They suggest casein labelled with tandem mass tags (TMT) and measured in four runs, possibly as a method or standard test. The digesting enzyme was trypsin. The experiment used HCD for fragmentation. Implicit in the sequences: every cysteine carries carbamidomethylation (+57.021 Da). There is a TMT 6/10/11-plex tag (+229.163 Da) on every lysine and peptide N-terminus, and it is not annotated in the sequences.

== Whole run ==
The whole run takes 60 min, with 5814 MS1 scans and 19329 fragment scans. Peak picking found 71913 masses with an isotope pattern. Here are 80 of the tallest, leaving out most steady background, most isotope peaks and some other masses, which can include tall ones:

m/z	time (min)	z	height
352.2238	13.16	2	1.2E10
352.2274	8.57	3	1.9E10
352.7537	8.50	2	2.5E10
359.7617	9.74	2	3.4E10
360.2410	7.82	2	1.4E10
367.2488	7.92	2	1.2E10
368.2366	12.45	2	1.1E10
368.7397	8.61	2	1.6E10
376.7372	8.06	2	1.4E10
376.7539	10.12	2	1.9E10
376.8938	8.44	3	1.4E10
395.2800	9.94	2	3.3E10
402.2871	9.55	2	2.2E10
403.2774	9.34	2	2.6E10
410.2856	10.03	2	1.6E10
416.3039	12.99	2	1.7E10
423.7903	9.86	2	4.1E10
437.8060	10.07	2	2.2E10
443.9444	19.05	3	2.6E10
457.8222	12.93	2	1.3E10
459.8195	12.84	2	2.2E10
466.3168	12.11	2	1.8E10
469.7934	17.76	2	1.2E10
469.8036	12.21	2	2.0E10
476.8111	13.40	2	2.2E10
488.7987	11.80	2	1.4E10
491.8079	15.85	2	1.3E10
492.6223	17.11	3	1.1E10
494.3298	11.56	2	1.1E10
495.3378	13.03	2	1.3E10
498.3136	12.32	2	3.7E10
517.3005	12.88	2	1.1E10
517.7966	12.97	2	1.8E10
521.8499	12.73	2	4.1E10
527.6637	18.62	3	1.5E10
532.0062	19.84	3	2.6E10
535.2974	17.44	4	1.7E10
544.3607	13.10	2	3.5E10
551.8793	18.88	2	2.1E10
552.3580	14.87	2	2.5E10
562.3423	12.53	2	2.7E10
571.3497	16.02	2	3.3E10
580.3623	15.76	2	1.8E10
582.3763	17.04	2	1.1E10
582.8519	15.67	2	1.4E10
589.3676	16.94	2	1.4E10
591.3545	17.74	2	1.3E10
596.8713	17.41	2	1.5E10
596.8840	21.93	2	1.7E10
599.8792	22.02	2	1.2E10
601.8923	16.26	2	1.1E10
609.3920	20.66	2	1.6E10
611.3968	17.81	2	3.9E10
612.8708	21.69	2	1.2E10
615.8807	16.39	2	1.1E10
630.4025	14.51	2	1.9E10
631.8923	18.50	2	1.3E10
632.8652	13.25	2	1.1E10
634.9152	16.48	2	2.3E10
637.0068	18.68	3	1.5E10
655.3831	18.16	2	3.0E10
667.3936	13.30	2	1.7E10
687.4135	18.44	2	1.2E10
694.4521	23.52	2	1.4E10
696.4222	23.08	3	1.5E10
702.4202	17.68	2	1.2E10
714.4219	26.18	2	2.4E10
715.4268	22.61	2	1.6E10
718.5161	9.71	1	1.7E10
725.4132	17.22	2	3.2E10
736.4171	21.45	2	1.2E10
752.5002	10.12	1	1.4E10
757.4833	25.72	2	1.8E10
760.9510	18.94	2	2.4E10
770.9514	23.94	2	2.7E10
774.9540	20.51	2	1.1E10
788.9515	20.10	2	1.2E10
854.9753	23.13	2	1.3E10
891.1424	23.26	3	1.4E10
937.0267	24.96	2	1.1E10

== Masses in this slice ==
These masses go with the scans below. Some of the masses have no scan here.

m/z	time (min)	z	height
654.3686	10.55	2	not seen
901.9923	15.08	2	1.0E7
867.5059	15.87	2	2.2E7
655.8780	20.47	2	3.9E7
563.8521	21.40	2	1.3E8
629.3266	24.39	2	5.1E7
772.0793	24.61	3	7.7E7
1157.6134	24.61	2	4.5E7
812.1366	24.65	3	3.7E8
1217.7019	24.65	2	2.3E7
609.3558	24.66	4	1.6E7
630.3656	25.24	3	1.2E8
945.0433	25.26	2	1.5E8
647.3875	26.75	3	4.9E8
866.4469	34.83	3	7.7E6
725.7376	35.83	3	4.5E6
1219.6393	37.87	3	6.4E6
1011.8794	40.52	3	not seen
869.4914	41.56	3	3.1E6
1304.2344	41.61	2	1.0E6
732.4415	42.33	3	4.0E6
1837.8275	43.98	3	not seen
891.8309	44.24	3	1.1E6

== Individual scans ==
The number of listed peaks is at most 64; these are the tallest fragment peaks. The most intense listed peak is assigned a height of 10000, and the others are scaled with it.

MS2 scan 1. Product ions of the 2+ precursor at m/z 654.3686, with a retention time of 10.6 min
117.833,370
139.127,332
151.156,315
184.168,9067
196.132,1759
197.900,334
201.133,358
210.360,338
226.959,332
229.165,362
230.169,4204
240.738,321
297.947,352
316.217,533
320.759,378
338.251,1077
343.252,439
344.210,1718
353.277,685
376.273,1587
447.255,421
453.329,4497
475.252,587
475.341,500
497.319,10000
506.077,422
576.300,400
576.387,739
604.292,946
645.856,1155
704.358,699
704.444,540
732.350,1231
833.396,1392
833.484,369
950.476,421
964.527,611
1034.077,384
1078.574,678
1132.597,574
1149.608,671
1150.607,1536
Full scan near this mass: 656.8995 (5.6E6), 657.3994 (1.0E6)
Peak identities: 230.17 whole tag | 316.22 a1 | 344.21 b1 | 376.27 y1 | 447.26 a2 | 475.25 b2 | 475.34 y2 | 576.30 a3 | 576.39 y3 | 604.29 b3 | 645.86 p-NH3++ | 704.36 a4 | 704.44 y4 | 732.35 b4 | 833.40 b5 | 833.48 y5 | 964.53 y6
First choice: NMEQTVK
Confidence: near certain, 99%

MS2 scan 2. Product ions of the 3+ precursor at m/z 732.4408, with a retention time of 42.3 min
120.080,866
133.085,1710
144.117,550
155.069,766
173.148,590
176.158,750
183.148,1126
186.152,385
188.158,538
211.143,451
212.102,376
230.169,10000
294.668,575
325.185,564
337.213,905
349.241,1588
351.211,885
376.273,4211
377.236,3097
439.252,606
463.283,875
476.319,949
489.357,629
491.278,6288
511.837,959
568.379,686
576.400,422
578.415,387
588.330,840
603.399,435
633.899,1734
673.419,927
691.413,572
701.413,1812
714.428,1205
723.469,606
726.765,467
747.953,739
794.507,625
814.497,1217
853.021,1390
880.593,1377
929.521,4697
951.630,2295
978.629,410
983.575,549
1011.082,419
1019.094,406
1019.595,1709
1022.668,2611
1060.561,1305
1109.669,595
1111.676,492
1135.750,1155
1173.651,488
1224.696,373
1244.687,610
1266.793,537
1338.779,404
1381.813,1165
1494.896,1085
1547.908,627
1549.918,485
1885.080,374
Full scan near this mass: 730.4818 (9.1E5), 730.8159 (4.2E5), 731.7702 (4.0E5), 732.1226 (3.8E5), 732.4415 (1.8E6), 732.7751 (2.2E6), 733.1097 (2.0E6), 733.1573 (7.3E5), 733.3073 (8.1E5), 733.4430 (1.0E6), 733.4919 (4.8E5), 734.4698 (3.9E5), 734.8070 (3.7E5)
Peak identities: 120.08 immonium F | 183.15 int. PI-CO | 211.14 int. PI | 212.10 int. NP | 230.17 whole tag | 325.19 int. NPI | 349.24 a1 | 376.27 y1 | 377.24 b1 | 439.25 int. PILD | 463.28 a2 | 476.32 y4++ | 491.28 b2 | 511.84 y5++ | 568.38 y6++ | 588.33 b3 | 633.90 y7++ | 673.42 a4 | 691.41 y8++ | 701.41 b4 | 726.77 p-NH3+++ | 747.95 y9++ | 814.50 b5 | 853.02 y11++ | 880.59 y3 | 929.52 b6 | 951.63 y4 | 1022.67 y5 | 1060.56 b7 | 1135.75 y6 | 1173.65 b8 | 1244.69 b9 | 1266.79 y7 | 1381.81 y8 | 1494.90 y9
First choice: FNPILDMLAAFKK
Confidence: near certain, 99%

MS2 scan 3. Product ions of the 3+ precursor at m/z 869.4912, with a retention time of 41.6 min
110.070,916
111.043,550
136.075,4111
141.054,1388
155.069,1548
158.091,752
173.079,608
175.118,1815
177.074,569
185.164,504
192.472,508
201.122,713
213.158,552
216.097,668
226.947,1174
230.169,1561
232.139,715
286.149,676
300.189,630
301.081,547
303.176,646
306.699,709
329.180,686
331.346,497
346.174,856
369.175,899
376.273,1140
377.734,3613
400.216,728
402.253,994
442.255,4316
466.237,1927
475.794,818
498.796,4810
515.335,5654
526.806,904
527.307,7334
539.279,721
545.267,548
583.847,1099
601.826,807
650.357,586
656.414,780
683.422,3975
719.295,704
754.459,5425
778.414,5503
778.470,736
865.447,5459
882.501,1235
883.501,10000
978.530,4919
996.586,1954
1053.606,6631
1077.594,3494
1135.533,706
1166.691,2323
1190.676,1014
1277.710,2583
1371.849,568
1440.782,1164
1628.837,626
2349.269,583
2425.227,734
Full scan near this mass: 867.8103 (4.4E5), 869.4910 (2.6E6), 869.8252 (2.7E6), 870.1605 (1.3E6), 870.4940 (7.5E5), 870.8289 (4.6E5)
Peak identities: 136.08 immonium Y | 158.09 y1-NH3 | 175.12 y1 | 185.16 int. LV-CO | 201.12 int. SL | 213.16 int. LV | 216.10 int. SGA | 230.17 whole tag | 232.14 y2 | 286.15 y3-NH3 | 300.19 int. SLV | 303.18 y3 | 329.18 int. LSGA | 369.18 int. PAAE | 402.25 b2 | 466.24 y4 | 515.34 b3 | 539.28 int. PAAELG | 650.36 y6 | 683.42 b5 | 754.46 b6 | 778.41 y8 | 865.45 y9 | 883.50 b7 | 978.53 y10 | 996.59 b8 | 1053.61 b9 | 1077.59 y11 | 1166.69 b10 | 1190.68 y12 | 1277.71 y13 | 1440.78 y14
First choice: TALPAAELGLYSLVLSGALAYAGR
Confidence: near certain, 99%

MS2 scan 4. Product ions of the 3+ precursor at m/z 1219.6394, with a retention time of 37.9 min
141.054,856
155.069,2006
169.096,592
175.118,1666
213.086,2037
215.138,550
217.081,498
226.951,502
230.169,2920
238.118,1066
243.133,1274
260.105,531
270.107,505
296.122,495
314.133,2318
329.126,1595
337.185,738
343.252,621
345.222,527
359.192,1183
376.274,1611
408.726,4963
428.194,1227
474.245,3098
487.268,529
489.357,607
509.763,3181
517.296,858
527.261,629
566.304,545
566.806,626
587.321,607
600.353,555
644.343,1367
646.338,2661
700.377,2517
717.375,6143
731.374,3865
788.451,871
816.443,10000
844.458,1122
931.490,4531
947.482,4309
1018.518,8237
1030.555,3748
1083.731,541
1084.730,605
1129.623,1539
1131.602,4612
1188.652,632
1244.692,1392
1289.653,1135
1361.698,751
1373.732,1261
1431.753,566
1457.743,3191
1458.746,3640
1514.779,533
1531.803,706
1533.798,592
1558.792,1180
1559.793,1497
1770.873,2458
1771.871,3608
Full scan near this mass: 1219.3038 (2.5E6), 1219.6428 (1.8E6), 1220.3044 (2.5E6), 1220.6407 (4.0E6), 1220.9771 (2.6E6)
Peak identities: 175.12 y1 | 509.76 y8++ | 717.38 b4 | 1018.52 y8 | 1030.56 b7 | 1131.60 b8 | 1244.69 b9 | 1559.79 b11
First choice: MIDQIAETLWEQVLKPLGDNLMEENIR
Confidence: likely, 70%

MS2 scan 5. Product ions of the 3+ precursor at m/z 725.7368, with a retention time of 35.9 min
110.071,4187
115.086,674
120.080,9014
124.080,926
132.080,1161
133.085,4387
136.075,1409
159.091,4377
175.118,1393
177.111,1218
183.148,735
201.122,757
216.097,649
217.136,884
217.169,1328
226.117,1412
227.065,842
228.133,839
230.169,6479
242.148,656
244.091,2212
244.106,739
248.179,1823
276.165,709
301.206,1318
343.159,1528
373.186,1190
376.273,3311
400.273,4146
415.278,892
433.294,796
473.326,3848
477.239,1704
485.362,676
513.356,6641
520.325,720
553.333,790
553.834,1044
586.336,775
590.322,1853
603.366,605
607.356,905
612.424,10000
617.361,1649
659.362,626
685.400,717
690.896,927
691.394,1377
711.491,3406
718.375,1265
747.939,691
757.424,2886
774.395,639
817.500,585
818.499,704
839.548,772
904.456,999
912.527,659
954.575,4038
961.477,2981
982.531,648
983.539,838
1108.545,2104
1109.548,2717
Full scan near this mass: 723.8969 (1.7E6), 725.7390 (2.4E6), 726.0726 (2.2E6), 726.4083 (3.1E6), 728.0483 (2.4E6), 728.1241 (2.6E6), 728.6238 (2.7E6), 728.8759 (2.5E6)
Peak identities: 120.08 immonium F | 159.09 immonium W | 175.12 y1 | 201.12 int. LS | 216.10 int. NT | 228.13 int. VQ | 230.17 whole tag | 242.15 int. QL | 244.09 int. QD | 244.11 int. GW | 276.17 y2 | 301.21 b1 | 343.16 int. VQD | 400.27 b2 | 477.24 y4 | 485.36 a3 | 513.36 b3 | 590.32 y5 | 612.42 b4 | 711.49 b5 | 718.38 y6 | 839.55 b6 | 904.46 y7 | 954.58 b7 | 961.48 y8 | 1108.55 y9 | 1109.55 y9 M+1
First choice: AVIVVQDIFGWQLSNTR
Confidence: near certain, 99%
Likely interfering peptide: IEEGVPQFLVLISSGK (3+), giving 376.27 y1 | 433.29 y2 | 520.33 y3 | 607.36 y4 | 757.42 b5 | 982.53 b7

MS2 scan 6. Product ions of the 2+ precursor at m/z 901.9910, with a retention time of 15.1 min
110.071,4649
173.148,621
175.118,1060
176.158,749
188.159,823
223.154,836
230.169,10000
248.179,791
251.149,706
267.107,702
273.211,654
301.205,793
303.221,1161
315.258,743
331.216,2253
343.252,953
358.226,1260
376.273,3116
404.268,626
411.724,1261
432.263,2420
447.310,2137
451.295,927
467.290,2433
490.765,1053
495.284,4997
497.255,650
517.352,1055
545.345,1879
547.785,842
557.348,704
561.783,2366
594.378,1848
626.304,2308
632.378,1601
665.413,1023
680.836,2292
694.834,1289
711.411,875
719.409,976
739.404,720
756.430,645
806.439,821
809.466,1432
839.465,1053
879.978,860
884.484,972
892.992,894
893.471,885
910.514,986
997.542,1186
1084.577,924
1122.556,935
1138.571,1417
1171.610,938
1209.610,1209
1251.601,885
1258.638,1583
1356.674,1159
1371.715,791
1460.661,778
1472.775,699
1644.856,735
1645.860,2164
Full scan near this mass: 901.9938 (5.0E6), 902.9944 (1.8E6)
Peak identities: 230.17 whole tag | 303.22 a1 | 331.22 b1 | 376.27 y1 | 404.27 a2 | 432.26 b2 | 447.31 y2 | 490.77 y8-NH3++ | 517.35 a3 | 545.35 b3 | 594.38 y3 | 632.38 b4 | 665.41 y4 | 719.41 b5 | 806.44 b6 | 809.47 y6 | 892.99 p-H2O++ | 893.47 b7 | 910.51 y7 | 997.54 y8 | 1084.58 y9 | 1138.57 b10 | 1171.61 y10 | 1209.61 b11 | 1258.64 y11 | 1356.67 b12 | 1371.72 y12 | 1472.78 y13
First choice: TTLSSSSTGSAFAK
Confidence: near certain, 99%

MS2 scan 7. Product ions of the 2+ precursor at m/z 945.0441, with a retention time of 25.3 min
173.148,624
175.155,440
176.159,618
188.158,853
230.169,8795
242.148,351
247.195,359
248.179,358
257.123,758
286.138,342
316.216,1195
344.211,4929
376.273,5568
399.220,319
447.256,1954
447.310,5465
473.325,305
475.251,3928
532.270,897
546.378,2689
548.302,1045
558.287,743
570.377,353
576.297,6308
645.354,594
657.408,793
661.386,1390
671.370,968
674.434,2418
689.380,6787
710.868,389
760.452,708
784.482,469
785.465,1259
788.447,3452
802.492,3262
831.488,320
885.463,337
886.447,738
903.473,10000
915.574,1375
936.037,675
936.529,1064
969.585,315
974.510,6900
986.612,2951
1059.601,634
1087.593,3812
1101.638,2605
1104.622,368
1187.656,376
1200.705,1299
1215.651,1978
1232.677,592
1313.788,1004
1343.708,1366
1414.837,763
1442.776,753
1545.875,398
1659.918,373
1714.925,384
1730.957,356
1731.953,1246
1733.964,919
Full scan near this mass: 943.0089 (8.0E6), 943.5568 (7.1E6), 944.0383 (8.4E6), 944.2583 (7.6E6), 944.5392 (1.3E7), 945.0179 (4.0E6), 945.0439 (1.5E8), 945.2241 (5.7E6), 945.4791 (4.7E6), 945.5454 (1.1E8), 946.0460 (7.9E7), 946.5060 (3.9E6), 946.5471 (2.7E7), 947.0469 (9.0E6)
Peak identities: 230.17 whole tag | 242.15 int. IQ | 257.12 int. QQ | 286.14 int. VDA | 316.22 a1 | 344.21 b1 | 376.27 y1 | 399.22 int. LVDA | 447.26 a2 | 447.31 y2 | 475.25 b2 | 546.38 y3 | 548.30 a3 | 558.29 b3-H2O | 576.30 b3 | 661.39 a4 | 671.37 b4-H2O | 674.43 y4 | 689.38 b4 | 760.45 a5 | 785.47 y5-NH3 | 788.45 b5 | 802.49 y5 | 885.46 b6-H2O | 886.45 b6-NH3 | 903.47 b6 | 915.57 y6 | 936.04 p-H2O++ | 936.53 p-NH3++ | 969.59 y7-NH3 | 974.51 b7 | 986.61 y7 | 1059.60 a8 | 1087.59 b8 | 1101.64 y8 | 1187.66 a9 | 1200.71 y9 | 1215.65 b9 | 1313.79 y10 | 1343.71 b10 | 1414.84 y11 | 1442.78 b11 | 1545.88 y12
First choice: NMTLVDAIQQVAK
Confidence: near certain, 99%

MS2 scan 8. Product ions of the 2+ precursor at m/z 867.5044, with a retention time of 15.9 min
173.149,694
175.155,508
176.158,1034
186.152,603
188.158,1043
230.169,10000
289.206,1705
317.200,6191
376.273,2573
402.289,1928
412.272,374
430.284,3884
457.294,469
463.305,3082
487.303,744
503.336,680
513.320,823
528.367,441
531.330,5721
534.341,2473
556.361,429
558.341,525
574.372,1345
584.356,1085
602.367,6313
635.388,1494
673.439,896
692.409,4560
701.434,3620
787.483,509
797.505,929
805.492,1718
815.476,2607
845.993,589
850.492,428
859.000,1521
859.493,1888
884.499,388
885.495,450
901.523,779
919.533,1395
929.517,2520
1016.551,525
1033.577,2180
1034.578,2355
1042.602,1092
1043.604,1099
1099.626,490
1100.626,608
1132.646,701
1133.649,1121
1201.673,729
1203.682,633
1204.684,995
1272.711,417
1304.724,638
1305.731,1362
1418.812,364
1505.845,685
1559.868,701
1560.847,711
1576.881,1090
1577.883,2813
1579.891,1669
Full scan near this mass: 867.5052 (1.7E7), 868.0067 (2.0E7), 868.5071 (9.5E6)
Peak identities: 230.17 whole tag | 289.21 a1 | 317.20 b1 | 376.27 y1 | 402.29 a2 | 412.27 b2-H2O | 430.28 b2 | 463.31 y2 | 503.34 a3 | 513.32 b3-H2O | 531.33 b3 | 534.34 y3 | 574.37 a4 | 584.36 b4-H2O | 602.37 b4 | 635.39 y4 | 673.44 a5 | 692.41 y5 | 701.43 b5 | 787.48 y6-H2O | 805.49 y6 | 815.48 b6 | 859.00 p-NH3++ | 901.52 y7-H2O | 919.53 y7 | 929.52 b7 | 1016.55 y8-NH3 | 1033.58 y8 | 1034.58 y8 M+1 | 1042.60 b8 | 1043.60 b8 M+1 | 1099.63 b9 | 1100.63 b9 M+1 | 1132.65 y9 | 1203.68 y10 | 1304.72 y11
First choice: SITAVNNLGTASK
Confidence: near certain, 99%

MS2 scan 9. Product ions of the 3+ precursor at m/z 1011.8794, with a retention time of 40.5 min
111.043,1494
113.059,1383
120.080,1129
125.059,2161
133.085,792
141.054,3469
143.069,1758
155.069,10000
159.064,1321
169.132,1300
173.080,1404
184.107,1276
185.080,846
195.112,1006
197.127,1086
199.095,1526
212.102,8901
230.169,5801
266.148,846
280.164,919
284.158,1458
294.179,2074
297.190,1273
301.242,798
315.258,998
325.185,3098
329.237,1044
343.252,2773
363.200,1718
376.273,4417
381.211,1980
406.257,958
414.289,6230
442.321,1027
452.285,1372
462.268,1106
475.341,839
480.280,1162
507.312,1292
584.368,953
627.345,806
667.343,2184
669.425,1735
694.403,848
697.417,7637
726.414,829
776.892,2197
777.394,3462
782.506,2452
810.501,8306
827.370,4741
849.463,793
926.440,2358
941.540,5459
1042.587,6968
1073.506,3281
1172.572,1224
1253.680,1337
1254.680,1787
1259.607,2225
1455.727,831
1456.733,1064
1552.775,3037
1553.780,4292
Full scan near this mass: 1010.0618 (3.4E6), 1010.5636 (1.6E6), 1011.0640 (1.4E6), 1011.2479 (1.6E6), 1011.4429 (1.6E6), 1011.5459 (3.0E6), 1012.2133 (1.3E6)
Peak identities: 120.08 immonium F | 169.13 int. PV-CO | 184.11 int. PN-CO | 195.11 int. PP | 197.13 int. PV | 212.10 int. PN | 230.17 whole tag | 266.15 int. PVS-H2O | 284.16 int. PVS | 294.18 int. PPV | 315.26 a1 | 325.19 int. PNI | 343.25 b1 | 376.27 y1 | 381.21 int. PPVS | 414.29 b2 | 480.28 int. PPVSV | 507.31 y2 | 627.35 int. PPVSVF | 667.34 y3 | 669.43 a4 | 697.42 b4 | 776.89 y11++ | 777.39 y11++ M+1 | 782.51 a5 | 810.50 b5 | 827.37 y4 | 926.44 y5 | 941.54 b6 | 1042.59 b7 | 1073.51 y6 | 1172.57 y7 | 1253.68 b9 | 1254.68 b9 M+1 | 1259.61 y8 | 1455.73 y10 | 1456.73 y10 M+1 | 1552.78 y11 | 1553.78 y11 M+1
First choice: IAPWIMTPNILPPVSVFVCCMK with an M+2 precursor
Confidence: near certain, 99%

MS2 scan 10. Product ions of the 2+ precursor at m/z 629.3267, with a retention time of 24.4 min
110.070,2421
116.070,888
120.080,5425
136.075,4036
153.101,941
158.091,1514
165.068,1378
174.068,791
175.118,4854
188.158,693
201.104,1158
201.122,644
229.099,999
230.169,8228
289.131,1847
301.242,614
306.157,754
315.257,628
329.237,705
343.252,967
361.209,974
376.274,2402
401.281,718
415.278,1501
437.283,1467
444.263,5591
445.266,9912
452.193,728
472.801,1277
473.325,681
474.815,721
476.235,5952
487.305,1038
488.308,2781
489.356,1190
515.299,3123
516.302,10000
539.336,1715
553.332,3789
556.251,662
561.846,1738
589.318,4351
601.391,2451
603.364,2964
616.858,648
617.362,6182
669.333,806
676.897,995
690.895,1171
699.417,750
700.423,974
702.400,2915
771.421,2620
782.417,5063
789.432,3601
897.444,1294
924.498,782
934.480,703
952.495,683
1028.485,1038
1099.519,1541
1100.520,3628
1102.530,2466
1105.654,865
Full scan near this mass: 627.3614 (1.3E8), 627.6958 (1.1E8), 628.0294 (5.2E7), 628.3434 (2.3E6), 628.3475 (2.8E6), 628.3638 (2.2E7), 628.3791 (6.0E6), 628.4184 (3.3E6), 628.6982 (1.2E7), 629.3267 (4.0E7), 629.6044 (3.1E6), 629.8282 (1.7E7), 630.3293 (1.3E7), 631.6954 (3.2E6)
Peak identities: 136.08 immonium Y | 158.09 y1-NH3 | 175.12 y1 | 230.17 whole tag | 289.13 y2-NH3 | 306.16 y2 | 361.21 b1 | 452.19 y3-NH3 | 476.24 b2 | 556.25 y4 | 589.32 b3 | 669.33 y5 | 702.40 b4 | 771.42 b5-H2O | 782.42 y6 | 789.43 b5 | 897.44 y7 | 924.50 a6 | 934.48 b6-H2O | 952.50 b6
First choice: MDILSYMR
Confidence: near certain, 99%

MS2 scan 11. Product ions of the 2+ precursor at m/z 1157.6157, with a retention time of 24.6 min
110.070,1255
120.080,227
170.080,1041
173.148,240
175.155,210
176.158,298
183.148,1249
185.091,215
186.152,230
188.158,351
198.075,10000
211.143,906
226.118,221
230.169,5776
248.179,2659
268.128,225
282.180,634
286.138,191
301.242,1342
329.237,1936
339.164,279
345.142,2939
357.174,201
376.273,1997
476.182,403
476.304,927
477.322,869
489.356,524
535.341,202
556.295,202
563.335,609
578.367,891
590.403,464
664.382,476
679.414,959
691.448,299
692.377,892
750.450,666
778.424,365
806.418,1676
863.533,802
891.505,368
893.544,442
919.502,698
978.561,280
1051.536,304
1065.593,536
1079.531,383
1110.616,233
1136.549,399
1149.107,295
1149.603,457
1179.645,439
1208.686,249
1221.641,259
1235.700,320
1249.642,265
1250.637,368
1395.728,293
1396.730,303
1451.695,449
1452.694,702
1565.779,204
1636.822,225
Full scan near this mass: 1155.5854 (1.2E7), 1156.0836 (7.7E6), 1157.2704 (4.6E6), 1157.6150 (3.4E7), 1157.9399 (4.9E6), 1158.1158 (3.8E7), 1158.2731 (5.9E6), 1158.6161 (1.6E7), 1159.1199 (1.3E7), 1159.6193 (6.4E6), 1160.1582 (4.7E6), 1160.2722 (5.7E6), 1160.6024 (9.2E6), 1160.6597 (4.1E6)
Peak identities: 120.08 immonium F | 230.17 whole tag | 301.24 a1 | 329.24 b1 | 339.16 int. ENL-H2O | 357.17 int. ENL | 376.27 y1 | 476.30 b2 | 477.32 y2 | 535.34 a3 | 563.34 b3 | 578.37 y3 | 664.38 a4 | 679.41 y4 | 692.38 b4 | 750.45 y5 | 778.42 a5 | 806.42 b5 | 863.53 y6 | 891.51 a6 | 919.50 b6 | 978.56 y7 | 1051.54 a7 | 1065.59 y8 | 1079.53 b7 | 1136.55 b8 | 1149.11 p-NH3++ | 1149.60 p-NH3++ M+1 | 1221.64 a9 | 1235.70 y10 | 1249.64 b9 | 1250.64 b9 M+1 | 1395.73 y11 | 1396.73 y11 M+1 | 1451.70 b11 | 1452.69 b11 M+1
First choice: VFSENLCGLSDLATTTK
Confidence: near certain, 99%

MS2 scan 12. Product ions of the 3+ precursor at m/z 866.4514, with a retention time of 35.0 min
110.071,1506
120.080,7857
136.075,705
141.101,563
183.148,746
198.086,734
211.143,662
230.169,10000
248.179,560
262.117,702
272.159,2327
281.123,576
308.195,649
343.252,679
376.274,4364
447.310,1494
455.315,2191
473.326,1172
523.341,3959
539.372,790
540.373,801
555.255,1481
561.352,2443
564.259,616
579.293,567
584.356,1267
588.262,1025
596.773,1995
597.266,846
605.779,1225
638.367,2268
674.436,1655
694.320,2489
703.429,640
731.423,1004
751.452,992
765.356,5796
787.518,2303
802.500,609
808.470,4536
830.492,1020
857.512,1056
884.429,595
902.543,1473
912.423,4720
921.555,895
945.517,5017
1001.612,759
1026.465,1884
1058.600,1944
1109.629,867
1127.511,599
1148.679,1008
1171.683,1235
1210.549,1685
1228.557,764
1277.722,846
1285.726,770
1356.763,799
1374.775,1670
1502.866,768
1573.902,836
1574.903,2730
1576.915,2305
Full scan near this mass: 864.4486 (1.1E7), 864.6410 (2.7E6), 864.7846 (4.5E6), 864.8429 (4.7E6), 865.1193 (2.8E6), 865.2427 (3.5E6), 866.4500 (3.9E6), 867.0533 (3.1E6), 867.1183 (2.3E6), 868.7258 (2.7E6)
Peak identities: 120.08 immonium F | 230.17 whole tag | 272.16 int. TIG | 376.27 y1 | 523.34 y2 | 579.29 b3 | 638.37 y3 | 694.32 b4 | 751.45 y4 | 765.36 b5 | 808.47 y5 | 884.43 a6 | 912.42 b6 | 921.56 y6 | 1026.47 b7 | 1109.63 y8 | 1127.51 b8 | 1210.55 b9-H2O | 1228.56 b9
First choice: FSDDAFNTTFISTIGIDFK
Confidence: near certain, 99%

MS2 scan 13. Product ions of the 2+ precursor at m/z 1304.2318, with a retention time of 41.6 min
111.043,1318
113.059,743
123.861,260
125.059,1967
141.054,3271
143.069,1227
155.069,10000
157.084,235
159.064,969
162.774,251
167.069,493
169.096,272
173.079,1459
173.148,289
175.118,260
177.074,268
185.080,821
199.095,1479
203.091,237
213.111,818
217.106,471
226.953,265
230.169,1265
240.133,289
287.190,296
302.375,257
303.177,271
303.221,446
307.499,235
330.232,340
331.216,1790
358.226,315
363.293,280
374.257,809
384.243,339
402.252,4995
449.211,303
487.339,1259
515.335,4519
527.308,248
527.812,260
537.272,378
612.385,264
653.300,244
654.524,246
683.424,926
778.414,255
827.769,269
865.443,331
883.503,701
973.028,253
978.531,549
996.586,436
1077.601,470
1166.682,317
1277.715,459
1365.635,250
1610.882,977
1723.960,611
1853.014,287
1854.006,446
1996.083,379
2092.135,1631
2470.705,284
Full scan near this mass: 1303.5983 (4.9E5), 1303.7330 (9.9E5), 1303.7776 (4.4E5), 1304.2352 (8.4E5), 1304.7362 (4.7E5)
Peak identities: 169.10 int. PA | 175.12 y1 | 230.17 whole tag | 240.13 int. PAA | 303.18 y3 | 303.22 a1 | 331.22 b1 | 374.26 a2 | 384.24 b2-H2O | 402.25 b2 | 449.21 y4-NH3 | 487.34 a3 | 515.34 b3 | 537.27 y5 | 612.39 b4 | 683.42 b5 | 778.41 y8 | 865.44 y9 | 883.50 b7 | 978.53 y10 | 996.59 b8 | 1077.60 y11 | 1166.68 b10 | 1277.72 y13 | 1610.88 y16 | 1723.96 y17 | 1853.01 y18 | 1854.01 y18 M+1 | 2092.14 y21
First choice: TALPAAELGLYSLVLSGALAYAGR with an M+1 precursor
Confidence: near certain, 99%

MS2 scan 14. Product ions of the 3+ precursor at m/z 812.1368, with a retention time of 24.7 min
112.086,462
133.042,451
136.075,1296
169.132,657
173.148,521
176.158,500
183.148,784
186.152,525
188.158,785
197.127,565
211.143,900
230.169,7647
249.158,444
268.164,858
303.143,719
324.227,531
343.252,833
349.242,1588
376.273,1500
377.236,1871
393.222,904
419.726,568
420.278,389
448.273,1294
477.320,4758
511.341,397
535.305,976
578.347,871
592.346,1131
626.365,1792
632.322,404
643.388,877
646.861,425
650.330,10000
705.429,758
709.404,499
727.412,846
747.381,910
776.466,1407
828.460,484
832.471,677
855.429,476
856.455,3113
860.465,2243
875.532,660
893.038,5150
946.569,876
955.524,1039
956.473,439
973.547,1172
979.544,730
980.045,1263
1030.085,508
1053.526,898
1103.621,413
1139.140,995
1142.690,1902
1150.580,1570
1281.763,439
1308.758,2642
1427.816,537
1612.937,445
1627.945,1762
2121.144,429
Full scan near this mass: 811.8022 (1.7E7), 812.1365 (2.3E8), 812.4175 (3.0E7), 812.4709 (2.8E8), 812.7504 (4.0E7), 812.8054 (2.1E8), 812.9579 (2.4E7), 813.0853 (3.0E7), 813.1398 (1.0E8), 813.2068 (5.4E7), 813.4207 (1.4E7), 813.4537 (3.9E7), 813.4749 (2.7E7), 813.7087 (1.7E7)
Peak identities: 112.09 immonium R-NH3 | 136.08 immonium Y | 169.13 int. PV-CO | 183.15 int. PI-CO | 197.13 int. PV | 211.14 int. PI | 230.17 whole tag | 268.16 int. PVA | 324.23 int. PIL | 349.24 a1 | 376.27 y1 | 377.24 b1 | 420.28 a2 | 448.27 b2 | 477.32 y2 | 535.31 b3 | 592.35 y3 | 632.32 b4-H2O | 643.39 int. PILYR | 646.86 b9++ | 650.33 b4 | 705.43 y4 | 747.38 b5 | 776.47 y5 | 832.47 a6 | 860.47 b6 | 875.53 y6 | 893.04 y14++ | 946.57 y7 | 973.55 b7 | 979.54 b16++ | 980.05 b16++ M+1 | 1142.69 y9 | 1281.76 y10-NH3
First choice: FASDPILYRPVAVALDTK
Confidence: near certain, 99%

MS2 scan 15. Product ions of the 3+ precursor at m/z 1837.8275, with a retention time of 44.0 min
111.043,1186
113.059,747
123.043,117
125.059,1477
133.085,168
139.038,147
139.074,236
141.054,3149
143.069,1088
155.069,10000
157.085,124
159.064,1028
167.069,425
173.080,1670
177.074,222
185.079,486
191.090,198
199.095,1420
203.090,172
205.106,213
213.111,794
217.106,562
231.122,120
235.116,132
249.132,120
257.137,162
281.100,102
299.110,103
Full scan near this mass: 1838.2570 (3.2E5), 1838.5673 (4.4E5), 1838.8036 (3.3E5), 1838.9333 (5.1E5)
Peak identities: nothing assigned
First choice: unidentified

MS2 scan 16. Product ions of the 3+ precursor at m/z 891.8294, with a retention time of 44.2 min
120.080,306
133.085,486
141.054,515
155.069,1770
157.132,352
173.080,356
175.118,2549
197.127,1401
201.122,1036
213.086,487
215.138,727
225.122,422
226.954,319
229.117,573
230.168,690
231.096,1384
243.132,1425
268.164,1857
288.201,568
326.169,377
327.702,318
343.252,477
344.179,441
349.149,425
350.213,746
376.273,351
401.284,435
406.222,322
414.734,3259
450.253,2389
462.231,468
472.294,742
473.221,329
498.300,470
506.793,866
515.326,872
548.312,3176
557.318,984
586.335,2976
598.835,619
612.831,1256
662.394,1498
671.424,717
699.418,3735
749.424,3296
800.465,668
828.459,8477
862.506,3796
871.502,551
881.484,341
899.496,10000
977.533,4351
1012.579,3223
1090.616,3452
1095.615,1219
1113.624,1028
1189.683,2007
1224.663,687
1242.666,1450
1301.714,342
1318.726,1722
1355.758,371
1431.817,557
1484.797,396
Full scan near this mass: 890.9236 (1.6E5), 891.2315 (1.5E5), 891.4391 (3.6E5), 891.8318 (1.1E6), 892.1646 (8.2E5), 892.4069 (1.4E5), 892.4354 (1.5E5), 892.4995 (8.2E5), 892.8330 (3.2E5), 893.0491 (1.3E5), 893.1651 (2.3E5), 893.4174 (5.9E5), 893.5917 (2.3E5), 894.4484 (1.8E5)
Peak identities: 120.08 immonium F | 175.12 y1 | 197.13 int. LT-H2O | 201.12 int. IS | 213.09 int. TE-H2O | 215.14 int. LT | 225.12 int. LE-H2O | 229.12 int. EV | 230.17 whole tag | 231.10 int. TE | 243.13 int. LE | 288.20 y2 | 326.17 int. LTE-H2O | 343.25 b1 | 344.18 int. LTE | 349.15 int. SFN | 401.28 y3 | 462.23 int. ISFN | 472.29 b2 | 473.22 int. TELE | 498.30 y4-NH3 | 515.33 y4 | 586.34 b3 | 662.39 y5 | 671.42 a4 | 699.42 b4 | 749.42 y6 | 800.47 a5 | 828.46 b5 | 862.51 y7 | 871.50 a6 | 881.48 b6-H2O | 899.50 b6 | 977.53 y8 | 1012.58 b7 | 1090.62 y9 | 1095.62 b8-H2O | 1113.62 b8 | 1189.68 y10 | 1224.66 b9-H2O | 1242.67 b9 | 1318.73 y11 | 1355.76 b10 | 1431.82 y12 | 1484.80 b11
First choice: IENLEALTELEVLDISFNLLR
Confidence: near certain, 99%

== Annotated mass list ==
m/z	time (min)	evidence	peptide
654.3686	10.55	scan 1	NMEQTVK
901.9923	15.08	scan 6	TTLSSSSTGSAFAK
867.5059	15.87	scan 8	SITAVNNLGTASK
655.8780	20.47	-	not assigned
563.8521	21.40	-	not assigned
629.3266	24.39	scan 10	MDILSYMR
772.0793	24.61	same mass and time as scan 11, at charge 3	VFSENLCGLSDLATTTK
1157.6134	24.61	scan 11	VFSENLCGLSDLATTTK
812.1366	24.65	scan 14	FASDPILYRPVAVALDTK
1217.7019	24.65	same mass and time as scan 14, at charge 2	FASDPILYRPVAVALDTK
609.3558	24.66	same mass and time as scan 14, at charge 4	FASDPILYRPVAVALDTK
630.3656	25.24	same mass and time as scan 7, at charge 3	NMTLVDAIQQVAK
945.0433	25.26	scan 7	NMTLVDAIQQVAK
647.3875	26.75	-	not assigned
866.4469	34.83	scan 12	FSDDAFNTTFISTIGIDFK
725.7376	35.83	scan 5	AVIVVQDIFGWQLSNTR
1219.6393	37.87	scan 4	MIDQIAETLWEQVLKPLGDNLMEENIR (uncertain)
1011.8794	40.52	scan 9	IAPWIMTPNILPPVSVFVCCMK with an M+2 precursor
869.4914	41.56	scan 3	TALPAAELGLYSLVLSGALAYAGR
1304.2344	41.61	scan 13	TALPAAELGLYSLVLSGALAYAGR with an M+1 precursor
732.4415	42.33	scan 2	FNPILDMLAAFKK
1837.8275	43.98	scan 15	not assigned
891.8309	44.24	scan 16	IENLEALTELEVLDISFNLLR